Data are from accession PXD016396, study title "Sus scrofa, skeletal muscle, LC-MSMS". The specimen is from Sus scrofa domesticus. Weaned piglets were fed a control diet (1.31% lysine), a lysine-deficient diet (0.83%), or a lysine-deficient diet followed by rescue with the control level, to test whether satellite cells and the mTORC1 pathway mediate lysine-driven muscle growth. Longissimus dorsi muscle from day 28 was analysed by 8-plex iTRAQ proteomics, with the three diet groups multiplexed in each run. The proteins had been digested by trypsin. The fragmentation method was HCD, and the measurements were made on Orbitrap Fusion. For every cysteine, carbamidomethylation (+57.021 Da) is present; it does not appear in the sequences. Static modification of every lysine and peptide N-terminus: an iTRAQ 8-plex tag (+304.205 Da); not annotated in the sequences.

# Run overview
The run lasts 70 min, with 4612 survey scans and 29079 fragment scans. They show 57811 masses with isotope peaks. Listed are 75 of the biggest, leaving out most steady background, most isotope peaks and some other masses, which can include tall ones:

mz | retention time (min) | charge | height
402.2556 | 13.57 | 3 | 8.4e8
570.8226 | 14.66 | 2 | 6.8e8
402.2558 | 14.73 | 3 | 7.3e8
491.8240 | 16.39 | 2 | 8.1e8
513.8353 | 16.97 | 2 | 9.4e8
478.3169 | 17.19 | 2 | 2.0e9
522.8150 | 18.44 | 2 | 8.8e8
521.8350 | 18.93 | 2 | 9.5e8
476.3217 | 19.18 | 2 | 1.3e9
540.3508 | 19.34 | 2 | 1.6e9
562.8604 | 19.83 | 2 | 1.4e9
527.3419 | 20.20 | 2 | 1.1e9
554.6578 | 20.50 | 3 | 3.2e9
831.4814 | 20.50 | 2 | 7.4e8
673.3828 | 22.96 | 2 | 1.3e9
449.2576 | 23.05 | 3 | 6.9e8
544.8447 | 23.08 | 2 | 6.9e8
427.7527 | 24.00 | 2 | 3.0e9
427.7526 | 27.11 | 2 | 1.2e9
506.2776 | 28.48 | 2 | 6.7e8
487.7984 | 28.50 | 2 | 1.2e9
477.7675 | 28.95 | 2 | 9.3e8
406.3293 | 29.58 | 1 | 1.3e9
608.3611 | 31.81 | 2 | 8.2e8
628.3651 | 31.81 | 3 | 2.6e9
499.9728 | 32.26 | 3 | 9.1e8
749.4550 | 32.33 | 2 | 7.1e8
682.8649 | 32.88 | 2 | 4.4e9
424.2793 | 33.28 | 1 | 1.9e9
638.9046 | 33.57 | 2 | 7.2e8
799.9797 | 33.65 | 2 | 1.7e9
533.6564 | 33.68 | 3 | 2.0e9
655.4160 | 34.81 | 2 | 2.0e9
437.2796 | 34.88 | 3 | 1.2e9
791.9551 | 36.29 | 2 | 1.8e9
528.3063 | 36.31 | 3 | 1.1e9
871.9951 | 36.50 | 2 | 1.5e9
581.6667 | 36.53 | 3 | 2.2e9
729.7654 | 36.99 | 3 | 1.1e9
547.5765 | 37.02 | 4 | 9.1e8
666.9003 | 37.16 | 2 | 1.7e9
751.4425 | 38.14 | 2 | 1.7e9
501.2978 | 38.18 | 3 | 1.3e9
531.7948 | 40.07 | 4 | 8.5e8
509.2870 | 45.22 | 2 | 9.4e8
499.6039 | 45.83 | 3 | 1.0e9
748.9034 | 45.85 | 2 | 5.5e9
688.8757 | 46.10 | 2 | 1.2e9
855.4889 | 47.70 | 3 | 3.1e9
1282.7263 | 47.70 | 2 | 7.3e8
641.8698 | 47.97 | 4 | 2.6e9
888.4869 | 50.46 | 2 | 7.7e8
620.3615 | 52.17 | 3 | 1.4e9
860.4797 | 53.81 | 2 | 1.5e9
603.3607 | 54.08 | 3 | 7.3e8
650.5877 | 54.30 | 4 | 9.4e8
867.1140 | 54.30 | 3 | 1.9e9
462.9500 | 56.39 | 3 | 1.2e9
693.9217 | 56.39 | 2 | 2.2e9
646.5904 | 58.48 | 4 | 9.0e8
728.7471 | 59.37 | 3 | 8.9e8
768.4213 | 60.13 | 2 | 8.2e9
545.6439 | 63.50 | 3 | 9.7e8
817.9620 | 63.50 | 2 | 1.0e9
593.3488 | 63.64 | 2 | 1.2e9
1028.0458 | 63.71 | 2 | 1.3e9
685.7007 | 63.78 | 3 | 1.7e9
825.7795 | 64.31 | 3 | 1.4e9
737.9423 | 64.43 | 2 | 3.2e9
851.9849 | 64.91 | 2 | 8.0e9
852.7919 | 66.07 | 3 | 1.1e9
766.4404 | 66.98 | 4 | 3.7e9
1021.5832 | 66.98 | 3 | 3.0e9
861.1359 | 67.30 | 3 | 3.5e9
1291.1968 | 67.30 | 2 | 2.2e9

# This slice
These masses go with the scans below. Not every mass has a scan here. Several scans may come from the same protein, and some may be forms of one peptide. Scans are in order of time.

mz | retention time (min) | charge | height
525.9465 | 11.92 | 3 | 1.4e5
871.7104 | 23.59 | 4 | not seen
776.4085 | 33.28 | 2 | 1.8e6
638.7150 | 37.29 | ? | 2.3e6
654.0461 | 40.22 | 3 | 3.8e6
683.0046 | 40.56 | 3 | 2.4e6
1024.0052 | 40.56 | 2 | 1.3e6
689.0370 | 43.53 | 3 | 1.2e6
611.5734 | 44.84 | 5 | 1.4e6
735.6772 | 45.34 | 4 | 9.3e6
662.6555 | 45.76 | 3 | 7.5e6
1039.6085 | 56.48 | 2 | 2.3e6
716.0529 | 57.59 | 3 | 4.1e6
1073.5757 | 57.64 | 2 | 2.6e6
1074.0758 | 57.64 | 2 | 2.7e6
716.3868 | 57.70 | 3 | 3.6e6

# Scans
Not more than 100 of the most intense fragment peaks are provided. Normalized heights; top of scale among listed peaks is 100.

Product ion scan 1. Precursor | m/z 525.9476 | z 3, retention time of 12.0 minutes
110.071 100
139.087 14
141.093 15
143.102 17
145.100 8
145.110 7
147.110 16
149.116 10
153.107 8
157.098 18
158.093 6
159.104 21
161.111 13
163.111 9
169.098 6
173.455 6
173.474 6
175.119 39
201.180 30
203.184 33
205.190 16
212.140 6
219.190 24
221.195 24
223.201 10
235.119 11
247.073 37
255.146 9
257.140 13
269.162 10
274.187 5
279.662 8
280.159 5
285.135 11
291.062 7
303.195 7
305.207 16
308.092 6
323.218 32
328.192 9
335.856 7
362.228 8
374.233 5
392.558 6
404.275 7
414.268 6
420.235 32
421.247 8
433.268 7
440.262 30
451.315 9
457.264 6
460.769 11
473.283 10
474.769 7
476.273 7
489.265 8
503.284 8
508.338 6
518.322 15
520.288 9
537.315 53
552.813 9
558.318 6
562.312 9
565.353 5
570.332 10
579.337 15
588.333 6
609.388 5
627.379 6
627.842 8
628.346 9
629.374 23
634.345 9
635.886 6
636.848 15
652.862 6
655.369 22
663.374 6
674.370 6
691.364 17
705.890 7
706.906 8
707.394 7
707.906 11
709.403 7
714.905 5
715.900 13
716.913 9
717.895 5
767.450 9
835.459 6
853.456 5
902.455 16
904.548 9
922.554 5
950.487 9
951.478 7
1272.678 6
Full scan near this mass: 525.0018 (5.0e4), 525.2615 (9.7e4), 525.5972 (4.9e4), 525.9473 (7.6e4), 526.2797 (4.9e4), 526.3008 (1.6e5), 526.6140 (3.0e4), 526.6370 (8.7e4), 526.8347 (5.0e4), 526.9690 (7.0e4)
Proposed sequence: GGGTGGPNHPPAPR
Estimated confidence: 99%
Other candidates: -
Source protein: Proline rich coiled-coil 2A (PRRC2A, A0A8D1G0B4)
Annotation:
110.071 imm. H
158.093 y1-NH3
175.119 y1
255.146 y2-NH3
269.162 y5 2+
362.228 b1
440.262 y4
476.273 b3
520.288 y5-NH3
537.315 y5
634.345 b5
663.374 a6
674.370 y6
691.364 b6
902.455 b8

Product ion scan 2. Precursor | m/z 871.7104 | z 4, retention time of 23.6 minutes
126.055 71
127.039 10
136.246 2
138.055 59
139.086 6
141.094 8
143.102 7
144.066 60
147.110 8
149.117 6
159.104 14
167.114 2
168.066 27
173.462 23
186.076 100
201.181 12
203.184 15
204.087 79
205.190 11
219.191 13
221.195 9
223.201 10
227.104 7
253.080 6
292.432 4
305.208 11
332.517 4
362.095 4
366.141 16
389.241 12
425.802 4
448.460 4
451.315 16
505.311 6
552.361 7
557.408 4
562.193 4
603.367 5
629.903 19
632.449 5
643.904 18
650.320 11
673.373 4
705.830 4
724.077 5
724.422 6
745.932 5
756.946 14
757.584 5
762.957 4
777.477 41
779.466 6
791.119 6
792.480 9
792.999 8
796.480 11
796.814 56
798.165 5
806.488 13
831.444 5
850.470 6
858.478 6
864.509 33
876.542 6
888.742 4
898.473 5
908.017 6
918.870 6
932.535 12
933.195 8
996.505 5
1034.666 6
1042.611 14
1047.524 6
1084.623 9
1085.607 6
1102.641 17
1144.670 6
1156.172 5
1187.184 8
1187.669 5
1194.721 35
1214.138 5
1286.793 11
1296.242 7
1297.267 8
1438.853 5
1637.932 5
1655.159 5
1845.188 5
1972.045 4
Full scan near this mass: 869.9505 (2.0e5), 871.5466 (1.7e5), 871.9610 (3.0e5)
Proposed sequence: LKTTPHPEVPQTK plus O-linked sugar of composition HexNAc3Hex3 (+1095.397 Da), site not determined
Estimated confidence: 90%
Other candidates: -
Source protein: ABI family member 3 binding protein (ABI3BP, A0A8D1C1Z1)
Annotation:
138.055 oxonium HexNAc fragment
144.066 oxonium HexNAc fragment
168.066 oxonium HexNAc-2H2O
186.076 oxonium HexNAc-H2O
204.087 oxonium HexNAc
227.104 int. PE
366.141 oxonium HexHexNAc
389.241 y4 2+
425.802 b2 2+
451.315 y1
552.361 y2
643.904 b6 2+
756.946 b8 2+
777.477 y4
796.814 Y0 3+
806.488 b9 2+
864.509 Y1 3+
876.542 y5
1034.666 b4-H2O
1084.623 y7-H2O
1085.607 y7-NH3
1102.641 y7
1194.721 Y0 2+
1286.793 b6
1296.242 Y1 2+

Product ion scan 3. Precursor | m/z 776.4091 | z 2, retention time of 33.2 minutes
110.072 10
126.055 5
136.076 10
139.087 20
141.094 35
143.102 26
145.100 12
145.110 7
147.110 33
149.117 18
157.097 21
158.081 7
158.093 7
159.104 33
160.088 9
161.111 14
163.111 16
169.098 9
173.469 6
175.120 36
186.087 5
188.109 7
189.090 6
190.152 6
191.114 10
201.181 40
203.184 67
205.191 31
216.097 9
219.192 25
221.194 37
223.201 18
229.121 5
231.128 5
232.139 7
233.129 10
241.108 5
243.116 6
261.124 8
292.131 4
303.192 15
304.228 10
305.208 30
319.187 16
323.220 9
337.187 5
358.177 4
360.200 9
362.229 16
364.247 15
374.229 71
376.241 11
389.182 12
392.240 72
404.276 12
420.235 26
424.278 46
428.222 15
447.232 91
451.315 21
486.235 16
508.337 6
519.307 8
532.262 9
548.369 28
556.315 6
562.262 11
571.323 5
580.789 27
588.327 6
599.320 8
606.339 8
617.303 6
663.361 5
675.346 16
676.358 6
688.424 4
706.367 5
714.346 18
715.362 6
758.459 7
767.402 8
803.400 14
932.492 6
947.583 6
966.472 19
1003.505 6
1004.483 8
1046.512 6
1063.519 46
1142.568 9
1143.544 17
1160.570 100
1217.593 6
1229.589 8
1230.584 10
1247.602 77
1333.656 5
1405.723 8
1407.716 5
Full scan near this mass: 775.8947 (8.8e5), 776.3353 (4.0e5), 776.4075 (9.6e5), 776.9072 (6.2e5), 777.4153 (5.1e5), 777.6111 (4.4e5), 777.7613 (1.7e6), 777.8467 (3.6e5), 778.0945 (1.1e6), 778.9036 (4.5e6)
Proposed sequence: SPPYQLDSQGR
Estimated confidence: 99%
Other candidates: -
Source protein: Basal cell adhesion molecule (BCAM, I3L9I6)
Annotation:
136.076 imm. Y
158.093 y1-NH3
175.120 y1
232.139 y2
358.177 int. PPY
360.200 y3
364.247 a1
389.182 int. PYQ
392.240 b1
447.232 y4
486.235 int. PPYQ
532.262 y9 2+
562.262 y5
580.789 y10 2+
599.320 int. PPYQL
675.346 y6
714.346 int. PPYQLD
767.402 precursor-H2O 2+
803.400 y7
966.472 y8
1063.519 y9
1142.568 y10-H2O
1143.544 y10-NH3
1160.570 y10

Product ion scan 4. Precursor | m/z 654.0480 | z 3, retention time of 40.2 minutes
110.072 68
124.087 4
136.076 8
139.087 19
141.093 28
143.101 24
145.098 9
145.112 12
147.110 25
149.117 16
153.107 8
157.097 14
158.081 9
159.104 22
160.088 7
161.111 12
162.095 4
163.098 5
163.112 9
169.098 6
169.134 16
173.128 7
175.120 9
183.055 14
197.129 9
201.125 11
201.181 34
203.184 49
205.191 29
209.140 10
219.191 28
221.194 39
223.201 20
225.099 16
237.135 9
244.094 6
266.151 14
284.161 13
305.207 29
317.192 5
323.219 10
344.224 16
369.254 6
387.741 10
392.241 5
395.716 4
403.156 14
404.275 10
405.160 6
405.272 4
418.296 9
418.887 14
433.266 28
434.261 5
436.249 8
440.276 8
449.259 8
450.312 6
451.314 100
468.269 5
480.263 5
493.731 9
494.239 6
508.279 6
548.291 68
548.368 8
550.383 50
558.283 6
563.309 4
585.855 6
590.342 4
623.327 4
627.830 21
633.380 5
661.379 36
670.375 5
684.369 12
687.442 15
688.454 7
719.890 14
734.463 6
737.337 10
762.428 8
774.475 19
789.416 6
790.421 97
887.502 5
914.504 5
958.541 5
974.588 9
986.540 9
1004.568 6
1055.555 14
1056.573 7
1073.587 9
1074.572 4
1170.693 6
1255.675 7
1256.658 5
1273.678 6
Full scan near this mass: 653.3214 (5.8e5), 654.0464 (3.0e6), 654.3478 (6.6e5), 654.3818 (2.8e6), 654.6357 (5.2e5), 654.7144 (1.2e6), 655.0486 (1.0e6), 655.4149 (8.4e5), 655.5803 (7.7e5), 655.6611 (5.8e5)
Proposed sequence: QDIEPVSLSHVK
Estimated confidence: 99%
Other candidates: -
Source protein: Cardiomyopathy-associated protein 5 (CMYA5, A0A8D0USL1)
Annotation:
110.072 imm. H
266.151 int. PVS-H2O
284.161 int. PVS
344.224 y3 2+
387.741 y4 2+
405.272 a1
433.266 b1
451.314 y1
548.291 b2
550.383 y2
585.855 y8 2+
633.380 a3
661.379 b3
687.442 y3
762.428 a4
774.475 y4
790.421 b4
958.541 a6
974.588 y6
986.540 b6
1055.555 b7-H2O
1073.587 b7
1170.693 y8
1255.675 b9-H2O
1256.658 b9-NH3
1273.678 b9

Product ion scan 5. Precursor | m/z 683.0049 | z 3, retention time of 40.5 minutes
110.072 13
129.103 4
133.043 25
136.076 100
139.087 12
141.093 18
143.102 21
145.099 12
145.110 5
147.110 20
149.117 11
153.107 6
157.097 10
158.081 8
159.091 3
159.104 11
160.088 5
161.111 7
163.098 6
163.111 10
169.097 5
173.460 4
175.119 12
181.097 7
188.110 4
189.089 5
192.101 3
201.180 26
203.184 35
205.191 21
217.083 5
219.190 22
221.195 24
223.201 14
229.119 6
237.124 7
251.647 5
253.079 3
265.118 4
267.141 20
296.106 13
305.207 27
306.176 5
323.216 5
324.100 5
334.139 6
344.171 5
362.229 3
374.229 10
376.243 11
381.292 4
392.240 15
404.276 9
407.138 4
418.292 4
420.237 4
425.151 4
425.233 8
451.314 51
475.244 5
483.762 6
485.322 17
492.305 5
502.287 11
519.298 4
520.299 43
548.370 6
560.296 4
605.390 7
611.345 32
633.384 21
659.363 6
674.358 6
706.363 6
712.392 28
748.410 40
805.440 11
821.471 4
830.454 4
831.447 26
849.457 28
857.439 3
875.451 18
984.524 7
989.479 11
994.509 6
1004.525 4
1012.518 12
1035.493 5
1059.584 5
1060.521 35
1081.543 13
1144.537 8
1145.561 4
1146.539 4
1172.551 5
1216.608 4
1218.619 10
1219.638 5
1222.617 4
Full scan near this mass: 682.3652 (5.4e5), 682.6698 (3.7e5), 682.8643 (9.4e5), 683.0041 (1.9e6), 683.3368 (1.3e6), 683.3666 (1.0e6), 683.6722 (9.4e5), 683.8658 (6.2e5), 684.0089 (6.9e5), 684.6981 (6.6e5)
Proposed sequence: SQIDTYCYTCK
Estimated confidence: 99%
Other candidates: -
Source protein: Cardiomyopathy-associated protein 5 (CMYA5, A0A8D0USL1)
Annotation:
133.043 imm. C(cam)
136.076 imm. Y
306.176 y2 2+
392.240 b1
451.314 y1
492.305 a2
502.287 b2-H2O
520.299 b2
605.390 a3
611.345 y2
633.384 b3
712.392 y3
748.410 b4
831.447 b5-H2O
849.457 b5
857.439 y4-H2O
875.451 y4
984.524 a6
994.509 b6-H2O
1012.518 b6
1035.493 y5
1172.551 b7

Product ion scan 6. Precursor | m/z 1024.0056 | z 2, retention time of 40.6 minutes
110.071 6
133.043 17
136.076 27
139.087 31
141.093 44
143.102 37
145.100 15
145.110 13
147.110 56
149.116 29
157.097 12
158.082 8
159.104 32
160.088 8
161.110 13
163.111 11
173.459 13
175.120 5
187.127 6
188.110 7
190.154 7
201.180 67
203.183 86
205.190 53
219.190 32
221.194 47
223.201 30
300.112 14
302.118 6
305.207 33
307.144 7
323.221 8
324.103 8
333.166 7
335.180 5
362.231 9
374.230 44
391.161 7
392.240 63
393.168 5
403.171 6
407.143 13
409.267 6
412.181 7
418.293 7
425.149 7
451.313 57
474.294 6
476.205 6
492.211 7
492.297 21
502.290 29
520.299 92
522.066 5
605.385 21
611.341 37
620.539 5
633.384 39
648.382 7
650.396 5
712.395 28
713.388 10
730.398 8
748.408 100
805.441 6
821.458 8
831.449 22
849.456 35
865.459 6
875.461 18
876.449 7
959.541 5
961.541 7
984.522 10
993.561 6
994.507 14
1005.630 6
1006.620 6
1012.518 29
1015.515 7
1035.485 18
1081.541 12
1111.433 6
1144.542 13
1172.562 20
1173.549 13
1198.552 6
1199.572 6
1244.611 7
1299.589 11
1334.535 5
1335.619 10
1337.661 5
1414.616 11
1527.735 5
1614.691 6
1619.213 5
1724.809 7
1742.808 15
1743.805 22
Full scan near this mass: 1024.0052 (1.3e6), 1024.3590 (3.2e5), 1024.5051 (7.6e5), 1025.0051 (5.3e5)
Same neutral mass as scan 5, in a different charge state and at about the same time. The peaks in common include scan 5's b5, b6, b7, y1, y2, y3, y4 and y5.
Proposed sequence: SQIDTYCYTCK
Estimated confidence: 99%
Other candidates: -
Source protein: Cardiomyopathy-associated protein 5 (CMYA5, A0A8D0USL1)
Annotation:
133.043 imm. C(cam)
136.076 imm. Y
392.240 b1
425.149 int. TYC
451.313 y1
492.297 a2
502.290 b2-H2O
520.299 b2
605.385 a3
611.341 y2
633.384 b3
712.395 y3
730.398 b4-H2O
748.408 b4
821.458 a5
831.449 b5-H2O
849.456 b5
875.461 y4
984.522 a6
994.507 b6-H2O
1012.518 b6
1015.515 precursor-NH3 2+
1035.485 y5
1172.562 b7
1198.552 y6
1299.589 y7
1335.619 b8
1414.616 y8
1527.735 y9

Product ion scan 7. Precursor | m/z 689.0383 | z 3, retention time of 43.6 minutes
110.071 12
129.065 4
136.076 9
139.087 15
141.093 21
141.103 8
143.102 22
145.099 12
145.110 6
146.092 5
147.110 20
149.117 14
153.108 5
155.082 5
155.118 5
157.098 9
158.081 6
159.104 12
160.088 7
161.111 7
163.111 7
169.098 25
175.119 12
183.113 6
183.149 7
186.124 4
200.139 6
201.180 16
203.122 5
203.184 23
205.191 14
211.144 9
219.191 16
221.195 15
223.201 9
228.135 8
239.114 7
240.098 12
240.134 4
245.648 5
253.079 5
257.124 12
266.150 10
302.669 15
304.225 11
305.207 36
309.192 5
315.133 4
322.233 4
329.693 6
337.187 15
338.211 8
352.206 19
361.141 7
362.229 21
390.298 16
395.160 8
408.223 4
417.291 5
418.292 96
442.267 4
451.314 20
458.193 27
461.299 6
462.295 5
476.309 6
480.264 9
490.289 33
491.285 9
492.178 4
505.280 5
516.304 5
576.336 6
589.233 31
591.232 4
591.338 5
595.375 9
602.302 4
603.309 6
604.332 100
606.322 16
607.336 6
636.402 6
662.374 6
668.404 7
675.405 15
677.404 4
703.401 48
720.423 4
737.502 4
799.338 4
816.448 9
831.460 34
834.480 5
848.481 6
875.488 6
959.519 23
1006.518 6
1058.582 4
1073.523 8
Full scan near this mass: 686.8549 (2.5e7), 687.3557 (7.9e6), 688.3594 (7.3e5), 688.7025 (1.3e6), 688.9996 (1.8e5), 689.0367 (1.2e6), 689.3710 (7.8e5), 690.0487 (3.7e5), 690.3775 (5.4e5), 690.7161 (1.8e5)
Proposed sequence: unassigned

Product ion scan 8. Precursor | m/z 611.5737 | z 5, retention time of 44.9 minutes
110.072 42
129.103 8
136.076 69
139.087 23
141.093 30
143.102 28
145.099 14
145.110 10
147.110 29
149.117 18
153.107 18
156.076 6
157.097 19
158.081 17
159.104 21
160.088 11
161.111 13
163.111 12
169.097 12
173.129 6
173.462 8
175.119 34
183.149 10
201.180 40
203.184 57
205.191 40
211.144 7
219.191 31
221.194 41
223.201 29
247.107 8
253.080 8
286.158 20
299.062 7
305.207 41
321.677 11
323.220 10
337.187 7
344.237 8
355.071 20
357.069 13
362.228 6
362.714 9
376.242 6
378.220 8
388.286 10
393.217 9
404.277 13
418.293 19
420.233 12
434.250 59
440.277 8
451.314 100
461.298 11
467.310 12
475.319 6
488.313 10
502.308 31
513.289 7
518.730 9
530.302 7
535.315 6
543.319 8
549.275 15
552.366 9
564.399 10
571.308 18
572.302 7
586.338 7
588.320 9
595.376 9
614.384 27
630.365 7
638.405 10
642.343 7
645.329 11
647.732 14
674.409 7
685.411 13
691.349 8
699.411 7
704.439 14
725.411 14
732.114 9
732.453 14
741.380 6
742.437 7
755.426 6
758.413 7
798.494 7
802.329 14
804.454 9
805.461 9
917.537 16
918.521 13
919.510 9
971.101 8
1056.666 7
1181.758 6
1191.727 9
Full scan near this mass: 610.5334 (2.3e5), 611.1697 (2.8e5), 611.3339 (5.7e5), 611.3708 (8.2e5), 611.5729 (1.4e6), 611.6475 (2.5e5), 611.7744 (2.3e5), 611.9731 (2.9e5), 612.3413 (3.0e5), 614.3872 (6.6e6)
Proposed sequence: EHKPLVLRPVYIGTVQYK via the M+1 peak
Estimated confidence: 99%
Other candidates: -
Source protein: Cardiomyopathy-associated protein 5 (CMYA5, A0A8D0USL1)
Annotation:
110.072 imm. H
136.076 imm. Y
286.158 b2 2+
434.250 b1
451.314 y1
502.308 b3 2+
543.319 y11 3+
571.308 b2
614.384 y2
647.732 b11 3+
704.439 b13 3+
725.411 y3-NH3
742.437 y3
805.461 y11-H2O 2+
971.101 b11 2+

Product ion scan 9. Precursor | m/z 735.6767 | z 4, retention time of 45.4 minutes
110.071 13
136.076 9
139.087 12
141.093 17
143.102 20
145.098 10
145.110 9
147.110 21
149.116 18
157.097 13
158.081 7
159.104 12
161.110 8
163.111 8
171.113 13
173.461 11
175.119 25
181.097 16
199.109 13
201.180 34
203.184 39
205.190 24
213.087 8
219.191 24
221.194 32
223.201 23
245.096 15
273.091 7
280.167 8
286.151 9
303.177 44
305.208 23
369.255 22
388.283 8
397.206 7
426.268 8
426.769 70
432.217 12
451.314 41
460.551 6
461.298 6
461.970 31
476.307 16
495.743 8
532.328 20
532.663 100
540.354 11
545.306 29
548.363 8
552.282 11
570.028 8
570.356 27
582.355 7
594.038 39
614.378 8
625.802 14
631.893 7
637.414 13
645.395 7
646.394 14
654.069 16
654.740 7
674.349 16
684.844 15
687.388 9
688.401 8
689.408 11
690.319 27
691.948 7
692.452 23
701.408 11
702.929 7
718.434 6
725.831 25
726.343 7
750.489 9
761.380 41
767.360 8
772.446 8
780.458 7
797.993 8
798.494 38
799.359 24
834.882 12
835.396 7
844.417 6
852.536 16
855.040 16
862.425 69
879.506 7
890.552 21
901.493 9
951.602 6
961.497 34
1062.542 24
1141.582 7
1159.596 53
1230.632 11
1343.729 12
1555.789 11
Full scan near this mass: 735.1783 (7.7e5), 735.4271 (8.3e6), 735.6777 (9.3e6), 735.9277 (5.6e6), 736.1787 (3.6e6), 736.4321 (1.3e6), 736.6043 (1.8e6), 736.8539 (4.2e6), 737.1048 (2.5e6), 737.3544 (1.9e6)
Proposed sequence: KDVKPDLAPTVTSELEQR via the M+1 peak
Estimated confidence: 99%
Other candidates: -
Source protein: Cardiomyopathy-associated protein 5 (CMYA5, A0A8D0USL1)
Annotation:
171.113 int. PT-CO
175.119 y1
181.097 int. PT-H2O
199.109 int. PT
213.087 int. PD
286.151 y2-NH3
303.177 y2
369.255 b1 2+
397.206 int. PDLA
426.769 b2 2+
432.217 y3
461.970 b4 3+
476.307 b3 2+
532.663 b6 3+
545.306 y4
570.356 b7 3+
594.038 b8 3+
674.349 y5
692.452 b4 2+
761.380 y6
798.494 b6 2+
844.417 y7-H2O
852.536 b2
855.040 b7 2+
862.425 y7
879.506 b16 3+
890.552 b8 2+
951.602 b3
961.497 y8
1062.542 y9
1141.582 y10-H2O
1159.596 y10
1230.632 y11
1343.729 y12
1555.789 y14

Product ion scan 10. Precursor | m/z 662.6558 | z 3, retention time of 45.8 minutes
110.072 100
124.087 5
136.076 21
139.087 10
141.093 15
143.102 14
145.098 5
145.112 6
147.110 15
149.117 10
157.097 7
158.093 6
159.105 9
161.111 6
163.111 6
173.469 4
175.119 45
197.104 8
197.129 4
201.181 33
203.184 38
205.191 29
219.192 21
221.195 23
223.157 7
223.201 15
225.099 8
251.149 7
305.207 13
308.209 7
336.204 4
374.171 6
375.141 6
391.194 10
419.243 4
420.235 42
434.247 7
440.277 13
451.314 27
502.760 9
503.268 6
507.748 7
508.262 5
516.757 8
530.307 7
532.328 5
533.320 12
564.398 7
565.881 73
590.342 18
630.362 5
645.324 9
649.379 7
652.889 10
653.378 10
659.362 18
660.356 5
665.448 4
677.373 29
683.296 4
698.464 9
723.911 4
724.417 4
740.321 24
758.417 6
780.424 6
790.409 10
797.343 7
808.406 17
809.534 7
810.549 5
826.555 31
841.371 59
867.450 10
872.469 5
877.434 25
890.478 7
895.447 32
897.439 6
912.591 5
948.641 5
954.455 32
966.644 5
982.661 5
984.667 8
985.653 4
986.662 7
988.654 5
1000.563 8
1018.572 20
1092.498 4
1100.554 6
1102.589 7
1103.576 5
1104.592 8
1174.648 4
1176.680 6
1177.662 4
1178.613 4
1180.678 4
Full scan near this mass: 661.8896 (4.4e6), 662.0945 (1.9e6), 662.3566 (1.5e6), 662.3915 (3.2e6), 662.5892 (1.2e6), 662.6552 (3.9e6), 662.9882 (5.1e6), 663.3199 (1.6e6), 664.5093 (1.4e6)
Proposed sequence: DLGSMSHLTGYETDR
Estimated confidence: 99%
Other candidates: -
Source protein: Ubiquinone biosynthesis monooxygenase COQ6, mitochondrial (COQ6, A0A4X1TJ42)
Annotation:
110.072 imm. H
136.076 imm. Y
158.093 y1-NH3
175.119 y1
197.104 int. SH-CO
223.157 int. HL-CO
225.099 int. SH
251.149 int. HL
374.171 y3-NH3
391.194 y3
420.235 b1
507.748 b7-H2O 2+
516.757 b7 2+
533.320 b2
590.342 b3
649.379 a4
659.362 b4-H2O
677.373 b4
683.296 y5
740.321 y6
780.424 a5
790.409 b5-H2O
808.406 b5
841.371 y7
867.450 a6
877.434 b6-H2O
895.447 b6
954.455 y8

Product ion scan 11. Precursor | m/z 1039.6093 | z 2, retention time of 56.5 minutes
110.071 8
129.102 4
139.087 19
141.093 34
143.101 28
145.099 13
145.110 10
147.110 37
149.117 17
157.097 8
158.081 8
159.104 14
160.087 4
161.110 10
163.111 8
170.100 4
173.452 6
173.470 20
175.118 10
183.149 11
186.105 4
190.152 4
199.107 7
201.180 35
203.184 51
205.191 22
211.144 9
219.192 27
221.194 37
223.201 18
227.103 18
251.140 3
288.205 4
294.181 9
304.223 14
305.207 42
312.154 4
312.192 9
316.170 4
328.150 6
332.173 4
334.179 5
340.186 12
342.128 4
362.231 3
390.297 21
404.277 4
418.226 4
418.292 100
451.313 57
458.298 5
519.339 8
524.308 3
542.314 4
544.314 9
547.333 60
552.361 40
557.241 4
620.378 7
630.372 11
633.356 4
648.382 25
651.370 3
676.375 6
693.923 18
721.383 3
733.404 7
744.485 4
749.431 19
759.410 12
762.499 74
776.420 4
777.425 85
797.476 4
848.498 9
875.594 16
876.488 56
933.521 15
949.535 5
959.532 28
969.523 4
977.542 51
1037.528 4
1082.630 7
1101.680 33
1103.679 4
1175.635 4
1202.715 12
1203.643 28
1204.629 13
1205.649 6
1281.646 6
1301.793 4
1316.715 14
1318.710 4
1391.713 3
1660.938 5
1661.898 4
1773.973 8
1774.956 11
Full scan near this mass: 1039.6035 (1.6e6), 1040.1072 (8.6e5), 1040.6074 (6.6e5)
Proposed sequence: IETEVTPELPITK
Estimated confidence: 99%
Other candidates: -
Source protein: Cardiomyopathy-associated protein 5 (CMYA5, A0A8D0USL1)
Annotation:
183.149 int. LP-CO
199.107 int. TP
211.144 int. LP
227.103 int. PE
294.181 int. PIT-H2O
312.192 int. PIT
328.150 int. TPE
340.186 int. PEL
390.297 a1
418.292 b1
451.313 y1
519.339 a2
547.333 b2
552.361 y2
620.378 a3
630.372 b3-H2O
648.382 b3
651.370 int. PELPIT
744.485 y4-H2O
749.431 a4
759.410 b4-H2O
762.499 y4
777.425 b4
848.498 a5
875.594 y5
876.488 b5
959.532 b6-H2O
977.542 b6
1101.680 y7
1175.635 a8
1202.715 y8
1203.643 b8
1301.793 y9
1316.715 b9
1660.938 y12

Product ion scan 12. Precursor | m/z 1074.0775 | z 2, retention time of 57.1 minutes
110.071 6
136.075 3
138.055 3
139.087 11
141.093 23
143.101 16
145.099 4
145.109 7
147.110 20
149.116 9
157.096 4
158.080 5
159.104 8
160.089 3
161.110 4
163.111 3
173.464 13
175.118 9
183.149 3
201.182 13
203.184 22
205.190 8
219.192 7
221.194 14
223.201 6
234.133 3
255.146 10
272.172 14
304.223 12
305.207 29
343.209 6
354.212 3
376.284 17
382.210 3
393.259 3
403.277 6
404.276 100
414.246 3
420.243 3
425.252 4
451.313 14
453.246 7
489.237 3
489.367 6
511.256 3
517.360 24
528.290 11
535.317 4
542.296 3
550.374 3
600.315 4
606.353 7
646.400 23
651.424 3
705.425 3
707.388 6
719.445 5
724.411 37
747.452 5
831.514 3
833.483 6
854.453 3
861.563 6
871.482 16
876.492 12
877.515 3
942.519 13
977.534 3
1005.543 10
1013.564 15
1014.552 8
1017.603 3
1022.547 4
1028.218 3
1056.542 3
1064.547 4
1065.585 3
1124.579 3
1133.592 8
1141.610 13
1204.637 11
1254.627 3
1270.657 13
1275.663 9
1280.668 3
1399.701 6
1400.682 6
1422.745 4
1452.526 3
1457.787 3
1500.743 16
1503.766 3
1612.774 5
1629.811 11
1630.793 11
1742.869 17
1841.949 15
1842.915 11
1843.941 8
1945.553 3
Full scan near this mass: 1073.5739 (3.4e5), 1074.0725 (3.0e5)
Proposed sequence: VLETEEQAAFPVGGAAPR via the M+1 peak
Estimated confidence: 99%
Other candidates: -
Source protein: Amine oxidase (A0A480YBM4)
Annotation:
157.096 int. VG
175.118 y1
255.146 y2-NH3
272.172 y2
343.209 y3
376.284 a1
382.210 int. PVGGA
404.276 b1
414.246 y4
453.246 int. PVGGAA
489.367 a2
511.256 y6-NH3
517.360 b2
528.290 y6
646.400 b3
707.388 y8-NH3
724.411 y8
747.452 b4
854.453 y9-NH3
871.482 y9
876.492 b5
942.519 y10
1005.543 b6
1013.564 y11
1124.579 y12-NH3
1133.592 b7
1141.610 y12
1204.637 b8
1270.657 y13
1275.663 b9
1399.701 y14
1422.745 b10
1500.743 y15
1612.774 y16-NH3
1629.811 y16
1742.869 y17

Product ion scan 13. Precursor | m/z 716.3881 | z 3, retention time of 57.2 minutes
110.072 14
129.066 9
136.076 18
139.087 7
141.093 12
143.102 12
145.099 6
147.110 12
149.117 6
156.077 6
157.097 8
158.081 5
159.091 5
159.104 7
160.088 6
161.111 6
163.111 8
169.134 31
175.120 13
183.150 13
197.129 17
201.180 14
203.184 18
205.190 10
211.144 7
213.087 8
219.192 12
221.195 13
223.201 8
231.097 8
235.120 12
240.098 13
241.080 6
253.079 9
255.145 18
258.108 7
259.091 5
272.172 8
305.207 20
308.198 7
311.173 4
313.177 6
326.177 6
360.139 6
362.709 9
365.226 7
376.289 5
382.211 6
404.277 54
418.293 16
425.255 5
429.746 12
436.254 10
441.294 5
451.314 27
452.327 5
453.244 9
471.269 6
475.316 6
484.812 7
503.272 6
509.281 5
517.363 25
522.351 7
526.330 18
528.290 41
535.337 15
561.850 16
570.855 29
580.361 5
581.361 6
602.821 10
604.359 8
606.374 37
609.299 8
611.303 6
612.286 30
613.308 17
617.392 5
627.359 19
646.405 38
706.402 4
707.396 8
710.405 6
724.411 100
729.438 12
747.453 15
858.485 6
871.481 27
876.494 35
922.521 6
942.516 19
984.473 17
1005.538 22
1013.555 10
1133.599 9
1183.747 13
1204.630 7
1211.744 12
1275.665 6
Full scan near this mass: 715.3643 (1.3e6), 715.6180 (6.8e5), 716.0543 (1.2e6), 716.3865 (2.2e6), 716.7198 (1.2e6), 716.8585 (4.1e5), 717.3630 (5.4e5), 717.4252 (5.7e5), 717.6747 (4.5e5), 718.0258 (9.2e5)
Proposed sequence: VLETEEQAAFPVGGAAPR via the M+1 peak
Estimated confidence: 99%
Other candidates: -
Source protein: Amine oxidase (A0A480YBM4)
Annotation:
175.120 y1
255.145 y2-NH3
272.172 y2
311.173 int. PVGG
326.177 y3-NH3
360.139 int. ETE
362.709 y8 2+
376.289 a1
382.211 int. PVGGA
404.277 b1
453.244 int. PVGGAA
471.269 y5
517.363 b2
528.290 y6
627.359 y7
646.405 b3
724.411 y8
729.438 b4-H2O
747.453 b4
858.485 b5-H2O
871.481 y9
876.494 b5
942.516 y10
1005.538 b6
1013.555 y11
1133.599 b7
1204.630 b8
1275.665 b9

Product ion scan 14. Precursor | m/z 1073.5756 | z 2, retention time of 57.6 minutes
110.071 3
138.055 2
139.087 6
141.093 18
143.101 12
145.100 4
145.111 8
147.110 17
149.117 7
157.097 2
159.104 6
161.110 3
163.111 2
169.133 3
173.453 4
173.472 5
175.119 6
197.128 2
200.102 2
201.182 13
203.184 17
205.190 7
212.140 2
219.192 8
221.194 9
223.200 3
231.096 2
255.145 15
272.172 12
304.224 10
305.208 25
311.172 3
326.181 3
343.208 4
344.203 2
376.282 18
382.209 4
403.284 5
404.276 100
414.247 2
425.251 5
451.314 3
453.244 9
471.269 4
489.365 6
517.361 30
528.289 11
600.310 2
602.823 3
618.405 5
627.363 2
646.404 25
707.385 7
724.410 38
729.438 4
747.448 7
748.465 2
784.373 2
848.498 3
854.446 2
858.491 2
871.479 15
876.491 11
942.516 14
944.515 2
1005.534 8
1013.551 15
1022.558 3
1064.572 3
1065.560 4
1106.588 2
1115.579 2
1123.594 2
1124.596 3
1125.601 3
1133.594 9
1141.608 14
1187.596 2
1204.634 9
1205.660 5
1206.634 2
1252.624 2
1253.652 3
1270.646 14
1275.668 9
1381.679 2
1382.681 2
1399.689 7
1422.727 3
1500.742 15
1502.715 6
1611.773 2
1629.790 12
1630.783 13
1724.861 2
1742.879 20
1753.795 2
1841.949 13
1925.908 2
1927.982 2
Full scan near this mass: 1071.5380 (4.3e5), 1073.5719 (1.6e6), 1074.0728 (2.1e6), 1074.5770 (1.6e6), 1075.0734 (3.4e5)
Proposed sequence: VLETEEQAAFPVGGAAPR
Estimated confidence: 99%
Other candidates: -
Source protein: Amine oxidase (A0A480YBM4)
Annotation:
157.097 int. VG
169.133 int. PV-CO
175.119 y1
197.128 int. PV
200.102 int. QA
231.096 int. ET
255.145 y2-NH3
272.172 y2
311.172 int. PVGG
326.181 y3-NH3
343.208 y3
376.282 a1
382.209 int. PVGGA
404.276 b1
414.247 y4
453.244 int. PVGGAA
471.269 y5
489.365 a2
517.361 b2
528.289 y6
618.405 a3
627.363 y7
646.404 b3
707.385 y8-NH3
724.410 y8
729.438 b4-H2O
747.448 b4
848.498 a5
854.446 y9-NH3
858.491 b5-H2O
871.479 y9
876.491 b5
942.516 y10
1005.534 b6
1013.551 y11
1064.572 precursor-H2O 2+
1115.579 b7-H2O
1124.596 y12-NH3
1125.601 y12-NH3 M+1
1133.594 b7
1141.608 y12
1187.596 b8-NH3
1204.634 b8
1252.624 y13-H2O
1253.652 y13-NH3
1270.646 y13
1275.668 b9
1381.679 y14-H2O
1382.681 y14-NH3
1399.689 y14
1422.727 b10
1500.742 y15
1611.773 y16-H2O
1629.790 y16
1630.783 y16 M+1
1724.861 y17-H2O
1742.879 y17

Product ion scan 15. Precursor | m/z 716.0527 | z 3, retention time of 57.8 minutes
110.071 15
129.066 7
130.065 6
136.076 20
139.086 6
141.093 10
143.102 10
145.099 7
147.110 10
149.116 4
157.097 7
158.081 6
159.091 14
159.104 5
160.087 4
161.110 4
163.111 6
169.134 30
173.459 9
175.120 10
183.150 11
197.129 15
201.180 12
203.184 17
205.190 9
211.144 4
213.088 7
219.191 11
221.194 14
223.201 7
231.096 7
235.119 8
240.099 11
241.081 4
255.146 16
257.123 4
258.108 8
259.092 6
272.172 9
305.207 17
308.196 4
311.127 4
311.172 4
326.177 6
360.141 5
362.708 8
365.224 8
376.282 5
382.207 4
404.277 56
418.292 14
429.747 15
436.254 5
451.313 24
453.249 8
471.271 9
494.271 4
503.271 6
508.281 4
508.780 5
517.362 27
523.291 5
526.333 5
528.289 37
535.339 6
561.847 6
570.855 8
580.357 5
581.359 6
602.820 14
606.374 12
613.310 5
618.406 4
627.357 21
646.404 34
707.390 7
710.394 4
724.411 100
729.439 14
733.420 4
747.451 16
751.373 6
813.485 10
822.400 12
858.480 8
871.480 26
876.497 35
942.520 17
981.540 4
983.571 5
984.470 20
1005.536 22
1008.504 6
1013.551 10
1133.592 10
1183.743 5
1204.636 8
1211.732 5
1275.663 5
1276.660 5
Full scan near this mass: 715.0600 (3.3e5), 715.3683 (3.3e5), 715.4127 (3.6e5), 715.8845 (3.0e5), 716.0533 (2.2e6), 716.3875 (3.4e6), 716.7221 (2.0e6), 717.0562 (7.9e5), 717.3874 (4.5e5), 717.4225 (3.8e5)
The same neutral mass as scan 14, at another charge and at about the same time. The peaks in common include scan 14's y2, y5, y6, y7, y8, y9, y10 and y11.
Proposed sequence: VLETEEQAAFPVGGAAPR
Estimated confidence: 99%
Other candidates: -
Source protein: Amine oxidase (A0A480YBM4)
Annotation:
129.066 int. GA
157.097 int. VG
169.134 int. PV-CO
175.120 y1
197.129 int. PV
213.088 int. ET-H2O
231.096 int. ET
240.099 int. EQ-H2O
241.081 int. EE-H2O
255.146 y2-NH3
257.123 int. GGAA
258.108 int. EQ
259.092 int. EE
272.172 y2
311.172 int. PVGG
326.177 y3-NH3
360.141 int. ETE
362.708 y8 2+
376.282 a1
382.207 int. PVGGA
404.277 b1
453.249 int. PVGGAA
471.271 y5
517.362 b2
528.289 y6
618.406 a3
627.357 y7
646.404 b3
707.390 y8-NH3
724.411 y8
729.439 b4-H2O
747.451 b4
858.480 b5-H2O
871.480 y9
876.497 b5
942.520 y10
1005.536 b6
1013.551 y11
1133.592 b7
1204.636 b8
1275.663 b9
1276.660 b9 M+1

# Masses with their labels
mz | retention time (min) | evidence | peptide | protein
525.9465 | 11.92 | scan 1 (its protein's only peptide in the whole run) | GGGTGGPNHPPAPR | PRRC2A (rests on one peptide)
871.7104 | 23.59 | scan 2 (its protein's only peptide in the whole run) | LKTTPHPEVPQTK and O-linked sugar of composition HexNAc3Hex3 (+1095.397 Da), position not fixed by the fragments | ABI3BP (rests on one peptide)
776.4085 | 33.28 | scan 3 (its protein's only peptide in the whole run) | SPPYQLDSQGR | BCAM (rests on one peptide)
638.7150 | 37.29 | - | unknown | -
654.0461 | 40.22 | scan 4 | QDIEPVSLSHVK | CMYA5
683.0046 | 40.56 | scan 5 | SQIDTYCYTCK | CMYA5
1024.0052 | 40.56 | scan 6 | SQIDTYCYTCK | CMYA5
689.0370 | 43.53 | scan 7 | unknown | -
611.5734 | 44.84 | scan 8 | EHKPLVLRPVYIGTVQYK via the M+1 peak | CMYA5
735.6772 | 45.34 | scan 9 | KDVKPDLAPTVTSELEQR via the M+1 peak | CMYA5
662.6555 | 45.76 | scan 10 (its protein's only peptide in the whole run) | DLGSMSHLTGYETDR | COQ6 (rests on one peptide)
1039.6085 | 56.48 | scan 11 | IETEVTPELPITK | CMYA5
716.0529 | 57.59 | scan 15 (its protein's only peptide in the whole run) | VLETEEQAAFPVGGAAPR | Amine oxidase (A0A480YBM4) (rests on one peptide)
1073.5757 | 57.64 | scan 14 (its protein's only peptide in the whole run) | VLETEEQAAFPVGGAAPR | Amine oxidase (A0A480YBM4) (rests on one peptide)
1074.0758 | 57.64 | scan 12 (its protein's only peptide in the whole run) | VLETEEQAAFPVGGAAPR via the M+1 peak | Amine oxidase (A0A480YBM4) (rests on one peptide)
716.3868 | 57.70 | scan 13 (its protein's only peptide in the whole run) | VLETEEQAAFPVGGAAPR via the M+1 peak | Amine oxidase (A0A480YBM4) (rests on one peptide)

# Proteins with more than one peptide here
- Scans 4, 5, 6, 8, 9 and 11: 5 peptides of Cardiomyopathy-associated protein 5 (CMYA5, A0A8D0USL1). These scans cover residues 255-272, 662-673, 1712-1729, 1923-1935 and 3869-3879 of its 4431 residues.